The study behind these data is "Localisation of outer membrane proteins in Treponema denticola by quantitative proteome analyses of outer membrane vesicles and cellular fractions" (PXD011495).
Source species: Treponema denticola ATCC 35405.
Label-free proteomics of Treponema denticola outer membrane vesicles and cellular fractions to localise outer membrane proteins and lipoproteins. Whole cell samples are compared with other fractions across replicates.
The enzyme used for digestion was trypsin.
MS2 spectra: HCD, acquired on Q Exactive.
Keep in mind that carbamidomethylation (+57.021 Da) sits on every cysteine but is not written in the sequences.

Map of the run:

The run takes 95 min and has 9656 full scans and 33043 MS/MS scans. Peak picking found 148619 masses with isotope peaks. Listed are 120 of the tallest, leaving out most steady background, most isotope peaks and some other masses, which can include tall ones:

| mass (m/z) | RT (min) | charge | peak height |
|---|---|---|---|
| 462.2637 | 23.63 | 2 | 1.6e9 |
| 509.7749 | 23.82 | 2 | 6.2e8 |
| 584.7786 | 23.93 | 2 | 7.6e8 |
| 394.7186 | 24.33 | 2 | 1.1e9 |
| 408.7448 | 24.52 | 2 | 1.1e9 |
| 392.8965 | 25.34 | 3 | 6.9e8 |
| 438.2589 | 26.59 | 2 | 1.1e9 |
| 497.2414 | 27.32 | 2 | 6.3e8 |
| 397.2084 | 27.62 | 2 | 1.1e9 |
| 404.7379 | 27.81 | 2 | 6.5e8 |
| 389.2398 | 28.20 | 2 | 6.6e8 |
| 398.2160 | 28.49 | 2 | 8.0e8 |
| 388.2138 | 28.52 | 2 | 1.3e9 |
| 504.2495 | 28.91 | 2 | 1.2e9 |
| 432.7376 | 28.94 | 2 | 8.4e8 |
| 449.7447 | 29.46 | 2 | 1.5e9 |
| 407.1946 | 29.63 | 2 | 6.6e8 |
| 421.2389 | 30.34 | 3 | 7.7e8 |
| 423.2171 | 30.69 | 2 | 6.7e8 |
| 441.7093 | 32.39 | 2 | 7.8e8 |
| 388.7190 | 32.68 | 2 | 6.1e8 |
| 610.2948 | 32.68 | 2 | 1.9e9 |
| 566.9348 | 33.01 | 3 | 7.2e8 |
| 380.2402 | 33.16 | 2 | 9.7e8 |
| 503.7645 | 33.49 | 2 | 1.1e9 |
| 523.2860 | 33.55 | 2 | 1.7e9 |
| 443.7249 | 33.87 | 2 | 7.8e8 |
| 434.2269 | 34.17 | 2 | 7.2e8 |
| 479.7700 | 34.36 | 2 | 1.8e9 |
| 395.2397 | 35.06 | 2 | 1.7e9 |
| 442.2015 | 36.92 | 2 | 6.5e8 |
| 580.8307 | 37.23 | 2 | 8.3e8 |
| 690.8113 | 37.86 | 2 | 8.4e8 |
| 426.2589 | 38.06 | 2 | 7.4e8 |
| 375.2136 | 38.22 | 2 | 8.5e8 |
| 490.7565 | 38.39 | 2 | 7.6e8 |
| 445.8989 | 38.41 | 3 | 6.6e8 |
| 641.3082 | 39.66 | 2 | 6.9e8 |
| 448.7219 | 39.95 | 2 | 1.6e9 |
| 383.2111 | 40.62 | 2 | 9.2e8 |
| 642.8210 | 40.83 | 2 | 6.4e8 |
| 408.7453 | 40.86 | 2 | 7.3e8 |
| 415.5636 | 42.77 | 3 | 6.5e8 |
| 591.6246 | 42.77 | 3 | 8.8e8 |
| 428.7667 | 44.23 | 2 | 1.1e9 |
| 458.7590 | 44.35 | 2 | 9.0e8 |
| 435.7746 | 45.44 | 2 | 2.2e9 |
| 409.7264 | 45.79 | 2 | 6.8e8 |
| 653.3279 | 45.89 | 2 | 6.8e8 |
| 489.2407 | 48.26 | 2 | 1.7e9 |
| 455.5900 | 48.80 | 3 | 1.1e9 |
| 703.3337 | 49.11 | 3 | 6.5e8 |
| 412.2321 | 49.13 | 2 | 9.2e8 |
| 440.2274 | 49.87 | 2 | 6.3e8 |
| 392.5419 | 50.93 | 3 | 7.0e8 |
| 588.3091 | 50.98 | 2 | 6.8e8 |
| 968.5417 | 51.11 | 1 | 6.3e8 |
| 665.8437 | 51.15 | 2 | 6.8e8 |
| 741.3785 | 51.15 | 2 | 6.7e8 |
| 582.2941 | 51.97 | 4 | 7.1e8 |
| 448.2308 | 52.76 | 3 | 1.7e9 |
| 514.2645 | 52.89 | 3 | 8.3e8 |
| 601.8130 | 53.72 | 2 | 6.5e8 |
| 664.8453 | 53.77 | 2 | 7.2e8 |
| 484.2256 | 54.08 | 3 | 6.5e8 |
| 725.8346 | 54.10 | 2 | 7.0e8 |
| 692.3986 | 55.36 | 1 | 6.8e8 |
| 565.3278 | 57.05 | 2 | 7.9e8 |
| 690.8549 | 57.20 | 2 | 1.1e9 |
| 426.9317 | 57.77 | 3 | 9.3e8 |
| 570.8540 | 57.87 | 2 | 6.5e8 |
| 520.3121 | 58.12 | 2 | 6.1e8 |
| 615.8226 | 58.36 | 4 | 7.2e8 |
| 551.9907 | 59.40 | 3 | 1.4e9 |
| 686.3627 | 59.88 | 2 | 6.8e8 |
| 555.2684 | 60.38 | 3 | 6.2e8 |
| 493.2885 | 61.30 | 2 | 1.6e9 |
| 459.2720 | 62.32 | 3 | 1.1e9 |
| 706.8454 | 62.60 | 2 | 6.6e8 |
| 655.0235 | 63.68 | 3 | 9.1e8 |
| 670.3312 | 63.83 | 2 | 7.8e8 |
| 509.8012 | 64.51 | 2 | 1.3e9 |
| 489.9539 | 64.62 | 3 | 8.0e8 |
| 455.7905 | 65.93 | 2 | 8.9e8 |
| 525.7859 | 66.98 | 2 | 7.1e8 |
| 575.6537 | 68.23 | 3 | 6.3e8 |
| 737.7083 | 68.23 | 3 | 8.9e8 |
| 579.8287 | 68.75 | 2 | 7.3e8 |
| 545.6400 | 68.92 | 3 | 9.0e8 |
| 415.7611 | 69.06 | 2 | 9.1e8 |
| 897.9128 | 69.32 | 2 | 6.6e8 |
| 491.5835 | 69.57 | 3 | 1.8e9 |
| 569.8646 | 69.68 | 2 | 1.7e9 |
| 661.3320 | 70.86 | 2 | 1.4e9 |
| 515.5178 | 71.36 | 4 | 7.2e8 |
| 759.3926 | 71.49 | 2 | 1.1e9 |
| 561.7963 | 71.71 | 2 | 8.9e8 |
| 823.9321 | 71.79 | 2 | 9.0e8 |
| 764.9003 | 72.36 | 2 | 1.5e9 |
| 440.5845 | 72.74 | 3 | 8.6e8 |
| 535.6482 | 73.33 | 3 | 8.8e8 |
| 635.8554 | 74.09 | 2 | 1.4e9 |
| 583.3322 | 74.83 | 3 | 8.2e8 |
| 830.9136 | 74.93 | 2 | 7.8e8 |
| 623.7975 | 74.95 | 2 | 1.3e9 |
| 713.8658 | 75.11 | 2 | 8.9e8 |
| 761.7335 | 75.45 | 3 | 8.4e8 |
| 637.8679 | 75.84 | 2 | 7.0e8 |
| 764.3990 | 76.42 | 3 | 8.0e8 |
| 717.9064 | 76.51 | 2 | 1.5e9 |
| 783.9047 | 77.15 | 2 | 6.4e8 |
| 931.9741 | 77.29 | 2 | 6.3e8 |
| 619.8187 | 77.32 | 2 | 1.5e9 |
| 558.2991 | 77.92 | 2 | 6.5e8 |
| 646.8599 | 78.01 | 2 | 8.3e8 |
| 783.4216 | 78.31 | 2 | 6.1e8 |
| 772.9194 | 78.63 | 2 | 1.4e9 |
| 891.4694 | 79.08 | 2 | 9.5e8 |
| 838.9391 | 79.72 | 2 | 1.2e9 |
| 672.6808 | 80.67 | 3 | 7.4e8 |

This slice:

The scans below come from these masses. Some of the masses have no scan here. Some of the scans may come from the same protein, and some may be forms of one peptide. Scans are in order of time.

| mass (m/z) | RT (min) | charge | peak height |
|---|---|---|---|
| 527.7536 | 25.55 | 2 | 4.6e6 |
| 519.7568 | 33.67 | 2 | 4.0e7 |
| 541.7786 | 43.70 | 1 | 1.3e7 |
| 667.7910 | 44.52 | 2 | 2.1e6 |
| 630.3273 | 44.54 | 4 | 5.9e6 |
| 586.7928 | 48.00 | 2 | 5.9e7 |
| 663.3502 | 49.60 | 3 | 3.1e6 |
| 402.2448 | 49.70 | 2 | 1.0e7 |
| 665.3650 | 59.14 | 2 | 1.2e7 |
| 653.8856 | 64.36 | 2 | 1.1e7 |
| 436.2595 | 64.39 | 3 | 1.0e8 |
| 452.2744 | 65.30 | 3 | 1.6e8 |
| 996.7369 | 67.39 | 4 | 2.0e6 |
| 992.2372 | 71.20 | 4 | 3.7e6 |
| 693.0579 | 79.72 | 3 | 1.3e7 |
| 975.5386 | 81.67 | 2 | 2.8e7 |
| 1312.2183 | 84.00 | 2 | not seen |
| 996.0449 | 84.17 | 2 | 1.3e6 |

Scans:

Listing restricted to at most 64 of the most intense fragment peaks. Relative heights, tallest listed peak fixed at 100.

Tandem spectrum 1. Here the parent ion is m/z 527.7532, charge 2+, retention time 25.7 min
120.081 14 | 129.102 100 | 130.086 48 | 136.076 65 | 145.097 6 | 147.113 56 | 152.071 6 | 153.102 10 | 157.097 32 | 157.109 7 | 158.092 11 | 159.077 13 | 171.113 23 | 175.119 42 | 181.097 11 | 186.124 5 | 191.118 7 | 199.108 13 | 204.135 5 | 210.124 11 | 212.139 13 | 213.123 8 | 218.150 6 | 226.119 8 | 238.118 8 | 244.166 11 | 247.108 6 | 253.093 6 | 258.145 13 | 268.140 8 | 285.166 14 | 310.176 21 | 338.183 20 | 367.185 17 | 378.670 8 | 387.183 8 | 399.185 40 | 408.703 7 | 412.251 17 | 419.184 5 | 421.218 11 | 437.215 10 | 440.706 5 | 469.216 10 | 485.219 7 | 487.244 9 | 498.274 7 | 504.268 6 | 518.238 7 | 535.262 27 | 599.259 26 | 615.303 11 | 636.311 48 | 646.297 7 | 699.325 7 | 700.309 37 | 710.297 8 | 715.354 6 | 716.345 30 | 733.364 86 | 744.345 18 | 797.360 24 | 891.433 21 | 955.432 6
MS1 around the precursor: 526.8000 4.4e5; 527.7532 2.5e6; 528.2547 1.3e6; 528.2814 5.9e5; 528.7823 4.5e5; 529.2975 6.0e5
What each peak is:
ion	m/z
y1	175.12
y2	338.18
y3	485.22
y4	599.26
y5	700.31
y6	797.36
y6 2+	399.19
y8	955.43
b2	157.10
b3	258.15
y1-H2O	157.11
y1-NH3	158.09
y3-CH4SO	421.22
y4-CH4SO	535.26
y5-CH4SO	636.31
y6-CH4SO	733.36
y6-CH4SO 2+	367.19
y7-H2O 2+	440.71
y8-CH4SO	891.43
y8-H2O 2+	469.22
a2	129.10
immonium Y	136.08
Possible identities: {"VGTPTNM(+15.99)YR": "99%"}

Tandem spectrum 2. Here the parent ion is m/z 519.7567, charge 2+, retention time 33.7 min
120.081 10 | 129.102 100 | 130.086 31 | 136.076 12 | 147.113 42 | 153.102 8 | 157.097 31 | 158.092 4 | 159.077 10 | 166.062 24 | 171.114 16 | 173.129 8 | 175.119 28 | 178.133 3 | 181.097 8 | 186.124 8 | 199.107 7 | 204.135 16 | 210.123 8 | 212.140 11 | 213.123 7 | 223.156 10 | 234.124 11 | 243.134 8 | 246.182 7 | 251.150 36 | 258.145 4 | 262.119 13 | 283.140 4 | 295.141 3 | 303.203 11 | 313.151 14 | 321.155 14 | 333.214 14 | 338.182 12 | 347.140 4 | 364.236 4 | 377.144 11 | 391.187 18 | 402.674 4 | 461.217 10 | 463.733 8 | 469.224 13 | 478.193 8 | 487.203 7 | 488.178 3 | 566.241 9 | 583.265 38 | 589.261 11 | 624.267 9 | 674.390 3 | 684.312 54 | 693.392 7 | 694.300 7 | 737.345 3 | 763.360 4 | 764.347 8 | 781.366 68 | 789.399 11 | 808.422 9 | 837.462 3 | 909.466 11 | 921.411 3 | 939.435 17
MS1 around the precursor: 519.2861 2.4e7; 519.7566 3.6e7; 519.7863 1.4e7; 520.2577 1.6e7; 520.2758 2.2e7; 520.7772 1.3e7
Against scan 1, the neutral mass is about 15.99 Da lighter. Shared peaks include scan 1's b2, b3, y1 and y2. Shifted by that mass, divided by the ion's charge: scan 1's y3 to 469.22, y4 to 583.27, y5 to 684.31, y6 to 781.37, y6 2+ to 391.19.
What each peak is:
ion	m/z
y1	175.12
y2	338.18
y3	469.22
y4	583.27
y5	684.31
y6	781.37
y6 2+	391.19
y8	939.44
b2	157.10
b3	258.15
y1-NH3	158.09
y2-NH3	321.16
y4-NH3	566.24
y6-H2O	763.36
y6-NH3	764.35
y8-H2O 2+	461.22
a2	129.10
internal GT	159.08
internal TP-CO	171.11
internal TP-H2O	181.10
internal TP	199.11
internal PTN-H2O	295.14
internal PTN	313.15
internal TNM	347.14
immonium Y	136.08
Possible identities: {"VGTPTNMYR": "99%"}
Probably mixed in: IHLEEDVGK (2+), giving y1 147.11, y2 204.14, b2 251.15, y3 303.20, b3 364.24, b6 737.35, y7 789.40

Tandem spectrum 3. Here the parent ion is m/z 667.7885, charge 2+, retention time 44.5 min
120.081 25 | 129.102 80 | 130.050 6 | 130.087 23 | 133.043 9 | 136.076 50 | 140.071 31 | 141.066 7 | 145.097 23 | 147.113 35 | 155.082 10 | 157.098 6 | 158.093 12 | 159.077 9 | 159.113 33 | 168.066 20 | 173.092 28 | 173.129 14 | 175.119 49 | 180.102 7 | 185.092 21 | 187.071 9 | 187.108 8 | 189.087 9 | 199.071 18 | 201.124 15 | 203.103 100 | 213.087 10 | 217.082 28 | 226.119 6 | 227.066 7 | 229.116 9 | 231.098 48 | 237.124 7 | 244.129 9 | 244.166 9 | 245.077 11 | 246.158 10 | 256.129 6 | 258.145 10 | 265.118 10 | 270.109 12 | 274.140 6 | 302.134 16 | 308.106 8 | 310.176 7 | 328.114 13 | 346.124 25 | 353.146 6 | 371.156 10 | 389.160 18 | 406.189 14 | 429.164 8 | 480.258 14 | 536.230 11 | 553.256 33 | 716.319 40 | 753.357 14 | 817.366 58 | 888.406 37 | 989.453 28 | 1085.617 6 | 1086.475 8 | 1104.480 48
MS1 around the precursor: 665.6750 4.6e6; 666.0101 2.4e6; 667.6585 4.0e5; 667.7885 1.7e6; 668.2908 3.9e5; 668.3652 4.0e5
What each peak is: none
Possible identities: no peptide assigned

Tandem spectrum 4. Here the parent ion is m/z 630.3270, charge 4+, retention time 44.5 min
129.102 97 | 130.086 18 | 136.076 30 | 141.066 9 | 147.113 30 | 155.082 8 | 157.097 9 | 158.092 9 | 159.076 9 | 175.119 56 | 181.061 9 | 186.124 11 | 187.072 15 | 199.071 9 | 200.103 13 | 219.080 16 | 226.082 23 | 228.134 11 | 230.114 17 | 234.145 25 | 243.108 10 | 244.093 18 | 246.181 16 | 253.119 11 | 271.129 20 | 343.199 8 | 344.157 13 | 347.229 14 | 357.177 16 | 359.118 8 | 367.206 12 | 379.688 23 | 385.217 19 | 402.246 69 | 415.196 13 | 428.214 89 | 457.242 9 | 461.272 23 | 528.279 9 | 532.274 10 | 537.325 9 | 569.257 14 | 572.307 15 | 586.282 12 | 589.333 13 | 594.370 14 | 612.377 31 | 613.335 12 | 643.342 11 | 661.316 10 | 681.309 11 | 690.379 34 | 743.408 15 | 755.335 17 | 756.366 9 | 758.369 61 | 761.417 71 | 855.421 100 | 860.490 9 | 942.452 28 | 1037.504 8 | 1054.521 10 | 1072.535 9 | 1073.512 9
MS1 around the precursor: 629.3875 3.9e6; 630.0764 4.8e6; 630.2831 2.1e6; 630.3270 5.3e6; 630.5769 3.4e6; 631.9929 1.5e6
What each peak is:
ion	m/z
y1	147.11
y2	234.15
y3	347.23
y4	461.27
y5	589.33
y6	690.38
y7	761.42
y8	860.49
b2	244.09
b10	1072.54
y1-H2O	129.10
y1-NH3	130.09
y5-NH3	572.31
y7-H2O	743.41
b2-H2O	226.08
b7-H2O	755.34
b10-H2O	1054.52
b14-NH3 2+	756.37
internal KVD	343.20
internal TQN	344.16
internal ENI	357.18
internal DNE	359.12
internal ATQN	415.20
internal KVDN	457.24
Possible identities: {"ENTGKENISVKVDNEVATQNLSK selected as M+1": "90%"}

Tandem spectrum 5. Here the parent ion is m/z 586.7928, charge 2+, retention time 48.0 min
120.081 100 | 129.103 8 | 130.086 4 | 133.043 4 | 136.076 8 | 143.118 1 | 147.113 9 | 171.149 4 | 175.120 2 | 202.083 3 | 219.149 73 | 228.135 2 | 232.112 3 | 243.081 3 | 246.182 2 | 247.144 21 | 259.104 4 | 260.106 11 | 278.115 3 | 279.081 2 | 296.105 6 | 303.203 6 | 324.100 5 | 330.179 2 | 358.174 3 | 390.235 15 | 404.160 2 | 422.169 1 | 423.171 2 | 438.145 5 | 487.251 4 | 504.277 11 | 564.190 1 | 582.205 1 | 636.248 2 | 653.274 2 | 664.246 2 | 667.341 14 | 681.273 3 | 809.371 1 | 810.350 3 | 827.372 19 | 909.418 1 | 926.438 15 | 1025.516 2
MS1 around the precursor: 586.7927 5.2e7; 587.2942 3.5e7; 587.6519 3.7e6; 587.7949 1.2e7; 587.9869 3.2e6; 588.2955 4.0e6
What each peak is:
ion	m/z
y1	147.11
y2	246.18
y3	303.20
y4	390.24
y5	504.28
y6	667.34
y7	827.37
y8	926.44
y9	1025.52
b2	247.14
y1-H2O	129.10
y1-NH3	130.09
y5-NH3	487.25
y7-NH3	810.35
y8-NH3	909.42
a2	219.15
internal NS	202.08
internal VC-CO	232.11
internal NSG	259.10
internal VC	260.11
internal YN	278.12
internal CY-CO	296.11
internal CY	324.10
internal NSGV	358.17
internal YNSG	422.17
internal VCY	423.17
internal CYN	438.15
immonium F	120.08
immonium C(cam)	133.04
immonium Y	136.08
Possible identities: {"FVVCYNSGVK": "99%"}

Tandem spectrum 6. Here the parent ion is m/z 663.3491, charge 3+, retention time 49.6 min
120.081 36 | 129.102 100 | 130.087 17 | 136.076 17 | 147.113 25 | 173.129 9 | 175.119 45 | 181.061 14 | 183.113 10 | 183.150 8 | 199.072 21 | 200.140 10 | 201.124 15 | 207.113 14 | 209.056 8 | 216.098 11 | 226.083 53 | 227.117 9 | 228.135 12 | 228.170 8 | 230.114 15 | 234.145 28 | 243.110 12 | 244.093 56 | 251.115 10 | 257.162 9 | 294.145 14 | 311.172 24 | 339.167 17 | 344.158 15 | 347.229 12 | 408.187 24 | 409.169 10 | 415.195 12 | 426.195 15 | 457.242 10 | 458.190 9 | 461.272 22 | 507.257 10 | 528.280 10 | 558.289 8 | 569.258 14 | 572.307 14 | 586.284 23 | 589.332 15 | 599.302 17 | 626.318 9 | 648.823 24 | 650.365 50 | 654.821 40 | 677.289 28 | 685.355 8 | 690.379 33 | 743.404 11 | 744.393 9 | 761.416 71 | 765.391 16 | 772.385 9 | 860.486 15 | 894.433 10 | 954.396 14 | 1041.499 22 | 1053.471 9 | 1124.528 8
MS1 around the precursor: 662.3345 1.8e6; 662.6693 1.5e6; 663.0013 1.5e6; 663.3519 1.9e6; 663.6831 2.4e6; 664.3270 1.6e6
What each peak is:
ion	m/z
y1	147.11
y2	234.15
y3	347.23
y4	461.27
y5	589.33
y6	690.38
y7	761.42
y8	860.49
b2	244.09
y1-H2O	129.10
y1-NH3	130.09
y5-NH3	572.31
y7-H2O	743.40
y7-NH3	744.39
b2-H2O	226.08
b3-H2O	339.17
b4-H2O	426.20
a2	216.10
internal TQN	344.16
internal ATQN	415.20
internal KVDN	457.24
internal VDNE	458.19
Possible identities: {"ENISVKVDNEVATQNLSK": "99%"}

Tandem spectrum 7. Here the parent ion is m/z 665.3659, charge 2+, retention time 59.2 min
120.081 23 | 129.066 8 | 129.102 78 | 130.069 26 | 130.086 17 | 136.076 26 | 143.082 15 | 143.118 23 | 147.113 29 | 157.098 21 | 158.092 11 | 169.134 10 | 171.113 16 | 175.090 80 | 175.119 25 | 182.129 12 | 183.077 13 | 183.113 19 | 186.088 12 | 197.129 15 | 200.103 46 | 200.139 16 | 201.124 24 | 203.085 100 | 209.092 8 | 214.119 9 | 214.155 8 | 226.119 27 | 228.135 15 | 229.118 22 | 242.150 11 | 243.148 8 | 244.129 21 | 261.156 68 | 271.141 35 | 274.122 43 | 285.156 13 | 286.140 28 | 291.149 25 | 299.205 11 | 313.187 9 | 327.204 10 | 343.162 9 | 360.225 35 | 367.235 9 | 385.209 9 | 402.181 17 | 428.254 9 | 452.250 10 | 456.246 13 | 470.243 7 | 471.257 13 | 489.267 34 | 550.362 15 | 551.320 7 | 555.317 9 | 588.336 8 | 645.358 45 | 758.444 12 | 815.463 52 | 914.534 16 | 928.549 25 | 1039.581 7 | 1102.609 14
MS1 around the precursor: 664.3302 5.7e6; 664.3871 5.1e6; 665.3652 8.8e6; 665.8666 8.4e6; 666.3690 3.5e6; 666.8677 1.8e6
What each peak is:
ion	m/z
y1	147.11
y2	261.16
y3	360.23
y4	489.27
y5	588.34
y6	645.36
y7	758.44
y8	815.46
y9	928.55
b2	203.09
b3	274.12
b4	402.18
y1-H2O	129.10
y1-NH3	130.09
y2-H2O	243.15
y2-NH3	244.13
y4-H2O	471.26
y10-NH3	1039.58
y11-H2O 2+	555.32
a2	175.09
internal AA	143.08
internal LG-CO	143.12
internal GV	157.10
internal LG	171.11
internal AQ	200.10
internal VE-CO	201.12
internal VN	214.12
internal QL-CO	214.16
internal GIG	228.14
internal VE	229.12
internal QL	242.15
internal AAQ	271.14
internal GVE	286.14
internal AQL	313.19
internal GIGV	327.20
internal EVN	343.16
internal GVEV	385.21
Possible identities: {"MAAQLGIGVEVNK": "99%"}

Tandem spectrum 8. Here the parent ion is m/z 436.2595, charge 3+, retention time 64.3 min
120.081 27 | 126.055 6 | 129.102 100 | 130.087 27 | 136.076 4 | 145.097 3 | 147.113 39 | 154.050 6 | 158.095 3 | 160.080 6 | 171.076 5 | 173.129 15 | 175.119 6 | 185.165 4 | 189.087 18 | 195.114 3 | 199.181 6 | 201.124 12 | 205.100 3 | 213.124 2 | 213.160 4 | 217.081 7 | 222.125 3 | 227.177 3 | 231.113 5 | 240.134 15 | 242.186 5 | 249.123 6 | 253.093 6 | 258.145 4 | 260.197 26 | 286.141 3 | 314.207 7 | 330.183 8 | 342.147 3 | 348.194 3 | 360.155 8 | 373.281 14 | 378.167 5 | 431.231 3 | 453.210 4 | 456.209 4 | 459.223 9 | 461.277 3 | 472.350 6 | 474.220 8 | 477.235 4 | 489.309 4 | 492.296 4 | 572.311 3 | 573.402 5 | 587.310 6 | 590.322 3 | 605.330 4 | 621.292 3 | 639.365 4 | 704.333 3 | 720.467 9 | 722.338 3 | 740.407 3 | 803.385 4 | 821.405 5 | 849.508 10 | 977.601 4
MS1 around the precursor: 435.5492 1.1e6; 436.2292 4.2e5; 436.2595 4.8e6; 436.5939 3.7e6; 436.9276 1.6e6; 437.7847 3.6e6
What each peak is:
ion	m/z
y1	147.11
y2	260.20
y3	373.28
y4	472.35
y5	573.40
y6	720.47
y7	849.51
y8	977.60
y8 2+	489.31
b2	201.12
b5	587.31
y1-H2O	129.10
y1-NH3	130.09
y2-H2O	242.19
a2	173.13
internal TVL	314.21
internal FTV-H2O	330.18
internal FTV	348.19
internal EFT-H2O	360.16
internal EFT	378.17
internal FTVL	461.28
internal SEKE	474.22
internal EFTV	477.24
immonium F	120.08
Possible identities: {"ISEKEFTVLLK": "99%"}

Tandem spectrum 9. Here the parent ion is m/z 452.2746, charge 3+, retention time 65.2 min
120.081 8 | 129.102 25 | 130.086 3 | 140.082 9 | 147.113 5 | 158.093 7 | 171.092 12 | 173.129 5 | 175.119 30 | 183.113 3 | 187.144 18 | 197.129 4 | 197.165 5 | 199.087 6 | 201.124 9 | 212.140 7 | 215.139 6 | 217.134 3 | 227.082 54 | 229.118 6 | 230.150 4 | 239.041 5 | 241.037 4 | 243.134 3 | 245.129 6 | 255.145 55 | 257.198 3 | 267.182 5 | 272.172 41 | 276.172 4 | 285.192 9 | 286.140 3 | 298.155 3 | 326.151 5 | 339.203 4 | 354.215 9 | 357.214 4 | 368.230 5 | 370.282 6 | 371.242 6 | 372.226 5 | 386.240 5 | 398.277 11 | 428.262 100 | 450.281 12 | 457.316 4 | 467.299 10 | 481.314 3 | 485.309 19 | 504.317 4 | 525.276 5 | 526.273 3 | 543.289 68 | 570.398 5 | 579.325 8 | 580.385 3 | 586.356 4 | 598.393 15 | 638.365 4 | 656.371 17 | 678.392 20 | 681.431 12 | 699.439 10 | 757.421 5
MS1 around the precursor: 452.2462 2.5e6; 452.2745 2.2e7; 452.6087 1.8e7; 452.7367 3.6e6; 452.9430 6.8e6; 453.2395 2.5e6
What each peak is: none
Possible identities: not identified

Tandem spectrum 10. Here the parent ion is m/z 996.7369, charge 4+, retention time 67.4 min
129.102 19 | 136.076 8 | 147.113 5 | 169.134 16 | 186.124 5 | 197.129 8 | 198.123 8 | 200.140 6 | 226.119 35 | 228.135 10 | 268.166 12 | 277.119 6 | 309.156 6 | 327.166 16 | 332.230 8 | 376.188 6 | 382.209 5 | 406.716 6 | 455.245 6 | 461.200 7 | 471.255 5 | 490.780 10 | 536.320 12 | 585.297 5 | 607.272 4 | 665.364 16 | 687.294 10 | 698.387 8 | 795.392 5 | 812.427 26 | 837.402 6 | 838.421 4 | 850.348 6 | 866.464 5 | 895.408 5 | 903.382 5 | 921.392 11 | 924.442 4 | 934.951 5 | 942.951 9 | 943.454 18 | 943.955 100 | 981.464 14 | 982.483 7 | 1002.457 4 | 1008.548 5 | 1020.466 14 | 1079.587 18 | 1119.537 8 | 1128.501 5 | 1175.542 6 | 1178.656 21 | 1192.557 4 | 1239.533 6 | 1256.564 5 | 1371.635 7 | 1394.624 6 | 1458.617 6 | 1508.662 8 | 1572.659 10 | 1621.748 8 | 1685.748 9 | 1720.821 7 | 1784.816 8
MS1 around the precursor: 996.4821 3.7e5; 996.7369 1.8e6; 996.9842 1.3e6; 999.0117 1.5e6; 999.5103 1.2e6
What each peak is:
ion	m/z
y1	147.11
y3	332.23
y5	536.32
y6	665.36
y8	837.40
y9	924.44
y10	981.46
y11	1128.50
y12	1256.56
y14	1458.62
y15	1572.66
y16	1685.75
y17	1784.82
b2	200.14
b5	471.26
b6	585.30
b7	698.39
b8	812.43
b8 2+	406.72
b9 2+	455.25
b10	1008.55
b11	1079.59
b12	1178.66
y1-H2O	129.10
y12-CH4SO	1192.56
y12-NH3	1239.53
y14-CH4SO	1394.62
y15-CH4SO	1508.66
y16-CH4SO	1621.75
y17-CH4SO	1720.82
b8-NH3	795.39
internal PVA	268.17
internal PQT-H2O	309.16
internal PQT	327.17
internal NPVA	382.21
immonium Y	136.08
Possible identities: {"AKDGVNLNPVAVPQTSSGEYAVVINSDQM(+15.99)GSGDEGFGKK selected as M+2": "98%"}

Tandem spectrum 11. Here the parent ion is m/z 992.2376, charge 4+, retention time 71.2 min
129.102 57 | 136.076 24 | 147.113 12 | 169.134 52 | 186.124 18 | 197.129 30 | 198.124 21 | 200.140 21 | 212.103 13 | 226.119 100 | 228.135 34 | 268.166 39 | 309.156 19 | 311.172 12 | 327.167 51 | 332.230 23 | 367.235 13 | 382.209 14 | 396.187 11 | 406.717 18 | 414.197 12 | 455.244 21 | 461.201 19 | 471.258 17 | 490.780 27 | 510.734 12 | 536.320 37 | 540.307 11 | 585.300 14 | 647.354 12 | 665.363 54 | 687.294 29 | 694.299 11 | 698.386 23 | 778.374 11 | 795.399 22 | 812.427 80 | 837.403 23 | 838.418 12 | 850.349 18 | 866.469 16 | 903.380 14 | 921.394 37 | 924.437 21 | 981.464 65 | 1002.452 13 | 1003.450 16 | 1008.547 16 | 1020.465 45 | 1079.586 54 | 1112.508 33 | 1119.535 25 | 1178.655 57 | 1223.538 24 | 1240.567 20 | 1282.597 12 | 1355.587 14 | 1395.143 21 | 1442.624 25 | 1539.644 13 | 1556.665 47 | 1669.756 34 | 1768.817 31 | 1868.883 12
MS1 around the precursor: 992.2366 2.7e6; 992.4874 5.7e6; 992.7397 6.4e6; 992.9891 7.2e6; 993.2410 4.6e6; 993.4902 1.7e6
What each peak is:
ion	m/z
y1	147.11
y3	332.23
y5	536.32
y6	665.36
y9	924.44
y10	981.46
y11	1112.51
y12	1240.57
y12 3+	414.20
y13	1355.59
y14	1442.62
y15	1556.67
y16	1669.76
y17	1768.82
b2	200.14
b5	471.26
b6	585.30
b7	698.39
b8	812.43
b8 2+	406.72
b9 2+	455.24
b10	1008.55
b11	1079.59
b12	1178.66
y1-H2O	129.10
y6-H2O	647.35
y12-NH3	1223.54
y15-NH3	1539.64
b8-NH3	795.40
internal PV-CO	169.13
internal GK	186.12
internal PV	197.13
internal PQ-CO	198.12
internal NP	212.10
internal PQ	226.12
internal NL	228.14
internal PVA	268.17
internal PQT-H2O	309.16
internal NPV	311.17
internal PQT	327.17
internal PVAV	367.24
internal NPVA	382.21
immonium Y	136.08
Possible identities: {"AKDGVNLNPVAVPQTSSGEYAVVINSDQMGSGDEGFGKK": "99%"}

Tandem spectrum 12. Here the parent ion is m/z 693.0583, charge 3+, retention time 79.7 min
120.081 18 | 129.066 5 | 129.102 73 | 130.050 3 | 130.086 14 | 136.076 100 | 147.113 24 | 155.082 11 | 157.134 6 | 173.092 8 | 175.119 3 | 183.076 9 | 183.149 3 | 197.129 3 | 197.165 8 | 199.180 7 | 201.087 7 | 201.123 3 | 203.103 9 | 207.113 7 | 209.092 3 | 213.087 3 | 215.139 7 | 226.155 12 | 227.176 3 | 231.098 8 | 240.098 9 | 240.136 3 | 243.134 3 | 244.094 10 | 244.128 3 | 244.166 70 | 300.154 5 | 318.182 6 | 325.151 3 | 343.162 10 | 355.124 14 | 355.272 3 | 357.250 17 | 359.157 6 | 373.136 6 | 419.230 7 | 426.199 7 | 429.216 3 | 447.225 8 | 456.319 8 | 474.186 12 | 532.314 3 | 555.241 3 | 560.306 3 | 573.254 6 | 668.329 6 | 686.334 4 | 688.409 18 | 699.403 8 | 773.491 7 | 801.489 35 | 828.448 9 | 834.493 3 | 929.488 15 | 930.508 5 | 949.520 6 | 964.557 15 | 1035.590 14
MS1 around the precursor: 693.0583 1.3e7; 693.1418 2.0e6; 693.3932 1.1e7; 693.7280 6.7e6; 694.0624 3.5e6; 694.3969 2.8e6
What each peak is:
ion	m/z
y1	147.11
y2	244.17
y3	357.25
y4	456.32
y6	699.40
y7	828.45
y8	929.49
b3	355.27
b6	688.41
b7	801.49
b8	964.56
b9	1035.59
y1-H2O	129.10
y1-NH3	130.09
y2-H2O	226.16
a7	773.49
internal LT-H2O	197.13
internal LL-CO	199.18
internal TE-CO	203.10
internal TE-H2O	213.09
internal LT	215.14
internal LL	227.18
internal TE	231.10
internal LE	243.13
internal QD	244.09
internal LEG	300.15
internal GFI	318.18
internal QDV	343.16
internal EQD-H2O	355.12
internal TEQ	359.16
internal EQD	373.14
internal LEGF	447.23
internal TEQD	474.19
immonium F	120.08
immonium Y	136.08
Possible identities: {"KLLEGFIYALTEQDVLPK": "99%"}

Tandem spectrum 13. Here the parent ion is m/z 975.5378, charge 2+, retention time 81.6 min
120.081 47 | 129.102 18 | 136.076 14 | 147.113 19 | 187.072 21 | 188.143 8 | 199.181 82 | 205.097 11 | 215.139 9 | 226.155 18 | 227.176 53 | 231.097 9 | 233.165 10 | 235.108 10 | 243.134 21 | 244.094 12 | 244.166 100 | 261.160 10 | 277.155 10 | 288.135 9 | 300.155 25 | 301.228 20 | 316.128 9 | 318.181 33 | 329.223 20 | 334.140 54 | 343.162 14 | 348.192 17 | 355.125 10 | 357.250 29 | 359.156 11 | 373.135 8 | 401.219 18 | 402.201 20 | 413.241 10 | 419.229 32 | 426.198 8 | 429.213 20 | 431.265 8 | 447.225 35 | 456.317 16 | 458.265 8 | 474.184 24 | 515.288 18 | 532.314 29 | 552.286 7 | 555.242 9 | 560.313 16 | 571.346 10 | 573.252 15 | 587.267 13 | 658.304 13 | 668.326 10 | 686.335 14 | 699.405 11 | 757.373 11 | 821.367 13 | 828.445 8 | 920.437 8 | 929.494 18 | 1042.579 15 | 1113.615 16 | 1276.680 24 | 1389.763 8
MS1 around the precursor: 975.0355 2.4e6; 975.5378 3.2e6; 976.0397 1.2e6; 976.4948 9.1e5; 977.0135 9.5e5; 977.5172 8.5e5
What each peak is:
ion	m/z
y1	147.11
y2	244.17
y3	357.25
y4	456.32
y5	571.35
y6	699.41
y7	828.45
y8	929.49
y9	1042.58
y10	1113.62
y11	1276.68
y12	1389.76
b2	227.18
b4	413.24
b5	560.31
y1-H2O	129.10
y2-H2O	226.16
a2	199.18
a5	532.31
internal EG	187.07
internal GF	205.10
internal LT	215.14
internal TE	231.10
internal FI-CO	233.17
internal YA	235.11
internal LE	243.13
internal QD	244.09
internal FI	261.16
internal IY	277.16
internal LEG	300.16
internal EGF-H2O	316.13
internal GFI	318.18
internal EGF	334.14
internal QDV	343.16
internal IYA	348.19
internal EQD-H2O	355.13
internal TEQ	359.16
internal EQD	373.14
internal LEGF	447.23
internal TEQD	474.18
immonium F	120.08
immonium Y	136.08
Possible identities: {"LLEGFIYALTEQDVLPK selected as M+1": "99%"}

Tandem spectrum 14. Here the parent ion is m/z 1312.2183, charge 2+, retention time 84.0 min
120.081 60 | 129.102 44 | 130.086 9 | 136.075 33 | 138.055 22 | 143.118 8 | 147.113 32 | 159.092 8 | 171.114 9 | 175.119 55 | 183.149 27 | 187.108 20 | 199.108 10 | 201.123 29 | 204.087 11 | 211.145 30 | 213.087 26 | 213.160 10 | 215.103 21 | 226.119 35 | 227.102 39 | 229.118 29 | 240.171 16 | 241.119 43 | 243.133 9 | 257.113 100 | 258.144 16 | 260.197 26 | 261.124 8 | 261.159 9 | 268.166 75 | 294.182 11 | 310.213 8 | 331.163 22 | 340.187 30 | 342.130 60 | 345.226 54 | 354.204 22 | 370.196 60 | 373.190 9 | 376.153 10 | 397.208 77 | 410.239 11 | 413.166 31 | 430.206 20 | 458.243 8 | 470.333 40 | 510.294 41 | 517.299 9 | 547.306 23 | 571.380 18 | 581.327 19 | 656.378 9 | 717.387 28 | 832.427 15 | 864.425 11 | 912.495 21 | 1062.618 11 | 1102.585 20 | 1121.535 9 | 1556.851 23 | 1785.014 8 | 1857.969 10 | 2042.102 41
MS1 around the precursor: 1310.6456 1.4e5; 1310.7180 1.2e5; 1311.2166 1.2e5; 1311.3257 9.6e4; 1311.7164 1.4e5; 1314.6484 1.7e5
What each peak is: none
Possible identities: not identified

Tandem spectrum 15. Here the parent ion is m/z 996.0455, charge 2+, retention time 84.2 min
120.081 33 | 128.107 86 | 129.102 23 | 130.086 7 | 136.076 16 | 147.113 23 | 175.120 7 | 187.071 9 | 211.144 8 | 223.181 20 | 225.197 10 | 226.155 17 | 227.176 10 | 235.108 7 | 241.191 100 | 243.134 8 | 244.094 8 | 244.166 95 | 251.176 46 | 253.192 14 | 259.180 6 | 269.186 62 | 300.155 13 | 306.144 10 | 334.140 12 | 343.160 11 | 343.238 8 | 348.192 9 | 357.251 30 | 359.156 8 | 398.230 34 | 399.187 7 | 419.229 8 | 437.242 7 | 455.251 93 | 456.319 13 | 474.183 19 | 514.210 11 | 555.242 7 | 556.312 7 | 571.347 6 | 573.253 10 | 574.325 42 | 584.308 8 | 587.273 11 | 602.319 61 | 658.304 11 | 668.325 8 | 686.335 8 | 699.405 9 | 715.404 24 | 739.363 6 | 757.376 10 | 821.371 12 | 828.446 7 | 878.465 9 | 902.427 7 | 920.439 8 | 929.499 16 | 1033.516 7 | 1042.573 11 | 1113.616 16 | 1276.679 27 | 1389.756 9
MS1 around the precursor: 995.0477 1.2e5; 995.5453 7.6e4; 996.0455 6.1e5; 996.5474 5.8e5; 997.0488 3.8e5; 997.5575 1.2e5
Compared with scan 12, the neutral mass is about 86.08 Da lighter. Recurring here: scan 12's y1, y2, y3, y4, y6, y7 and y8. Moved by the same mass: that scan's b6 to 602.32 (b5 here), b7 to 715.40 (b6 here), b8 to 878.47 (b7 here).
What each peak is:
ion	m/z
y1	147.11
y2	244.17
y3	357.25
y4	456.32
y5	571.35
y6	699.41
y7	828.45
y8	929.50
y9	1042.57
y10	1113.62
y11	1276.68
y12	1389.76
b2	269.19
b3	398.23
b4	455.25
b5	602.32
b6	715.40
b7	878.47
y1-H2O	129.10
y1-NH3	130.09
y2-H2O	226.16
b2-H2O	251.18
b4-H2O	437.24
b5-H2O	584.31
a1	128.11
a2	241.19
a5	574.33
internal EG	187.07
internal LP	211.14
internal YA	235.11
internal LE	243.13
internal QD	244.09
internal LEG	300.16
internal EGF	334.14
internal QDV	343.16
internal IYA	348.19
internal TEQ	359.16
internal TEQD	474.18
immonium F	120.08
immonium Y	136.08
Possible identities: {"(+42.01)-LLEGFIYALTEQDVLPK": "90%"}

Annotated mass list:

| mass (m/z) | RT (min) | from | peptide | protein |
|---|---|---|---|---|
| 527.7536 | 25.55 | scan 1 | VGTPTNM(+15.99)YR | UPF0033 domain-containing protein (Q73PW8) |
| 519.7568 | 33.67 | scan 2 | VGTPTNMYR | UPF0033 domain-containing protein (Q73PW8) |
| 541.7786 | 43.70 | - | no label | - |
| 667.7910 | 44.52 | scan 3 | no label | - |
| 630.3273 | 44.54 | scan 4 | ENTGKENISVKVDNEVATQNLSK selected as M+1 | UPF0033 domain-containing protein (Q73PW8) |
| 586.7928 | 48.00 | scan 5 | FVVCYNSGVK | UPF0033 domain-containing protein (Q73PW8) |
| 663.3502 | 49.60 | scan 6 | ENISVKVDNEVATQNLSK | UPF0033 domain-containing protein (Q73PW8) |
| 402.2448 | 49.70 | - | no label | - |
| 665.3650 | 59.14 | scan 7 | MAAQLGIGVEVNK | UPF0033 domain-containing protein (Q73PW8) |
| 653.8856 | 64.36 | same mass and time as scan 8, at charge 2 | ISEKEFTVLLK | UPF0033 domain-containing protein (Q73PW8) |
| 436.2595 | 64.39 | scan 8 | ISEKEFTVLLK | UPF0033 domain-containing protein (Q73PW8) |
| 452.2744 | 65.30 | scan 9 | no label | - |
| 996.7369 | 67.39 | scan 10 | AKDGVNLNPVAVPQTSSGEYAVVINSDQM(+15.99)GSGDEGFGKK selected as M+2 | UPF0033 domain-containing protein (Q73PW8) |
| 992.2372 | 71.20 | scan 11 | AKDGVNLNPVAVPQTSSGEYAVVINSDQMGSGDEGFGKK | UPF0033 domain-containing protein (Q73PW8) |
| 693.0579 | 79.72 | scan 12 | KLLEGFIYALTEQDVLPK | UPF0033 domain-containing protein (Q73PW8) |
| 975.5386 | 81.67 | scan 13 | LLEGFIYALTEQDVLPK selected as M+1 | UPF0033 domain-containing protein (Q73PW8) |
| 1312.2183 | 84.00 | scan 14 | no label | - |
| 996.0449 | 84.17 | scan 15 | (+42.01)-LLEGFIYALTEQDVLPK | UPF0033 domain-containing protein (Q73PW8) |

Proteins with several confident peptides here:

- Scans 1, 2, 4, 5, 6, 7, 8, 10, 11, 12, 13 and 15: 9 peptides of UPF0033 domain-containing protein (TDE_0677, Q73PW8). These scans cover residues 24-136 and 176-184 of its 197 residues.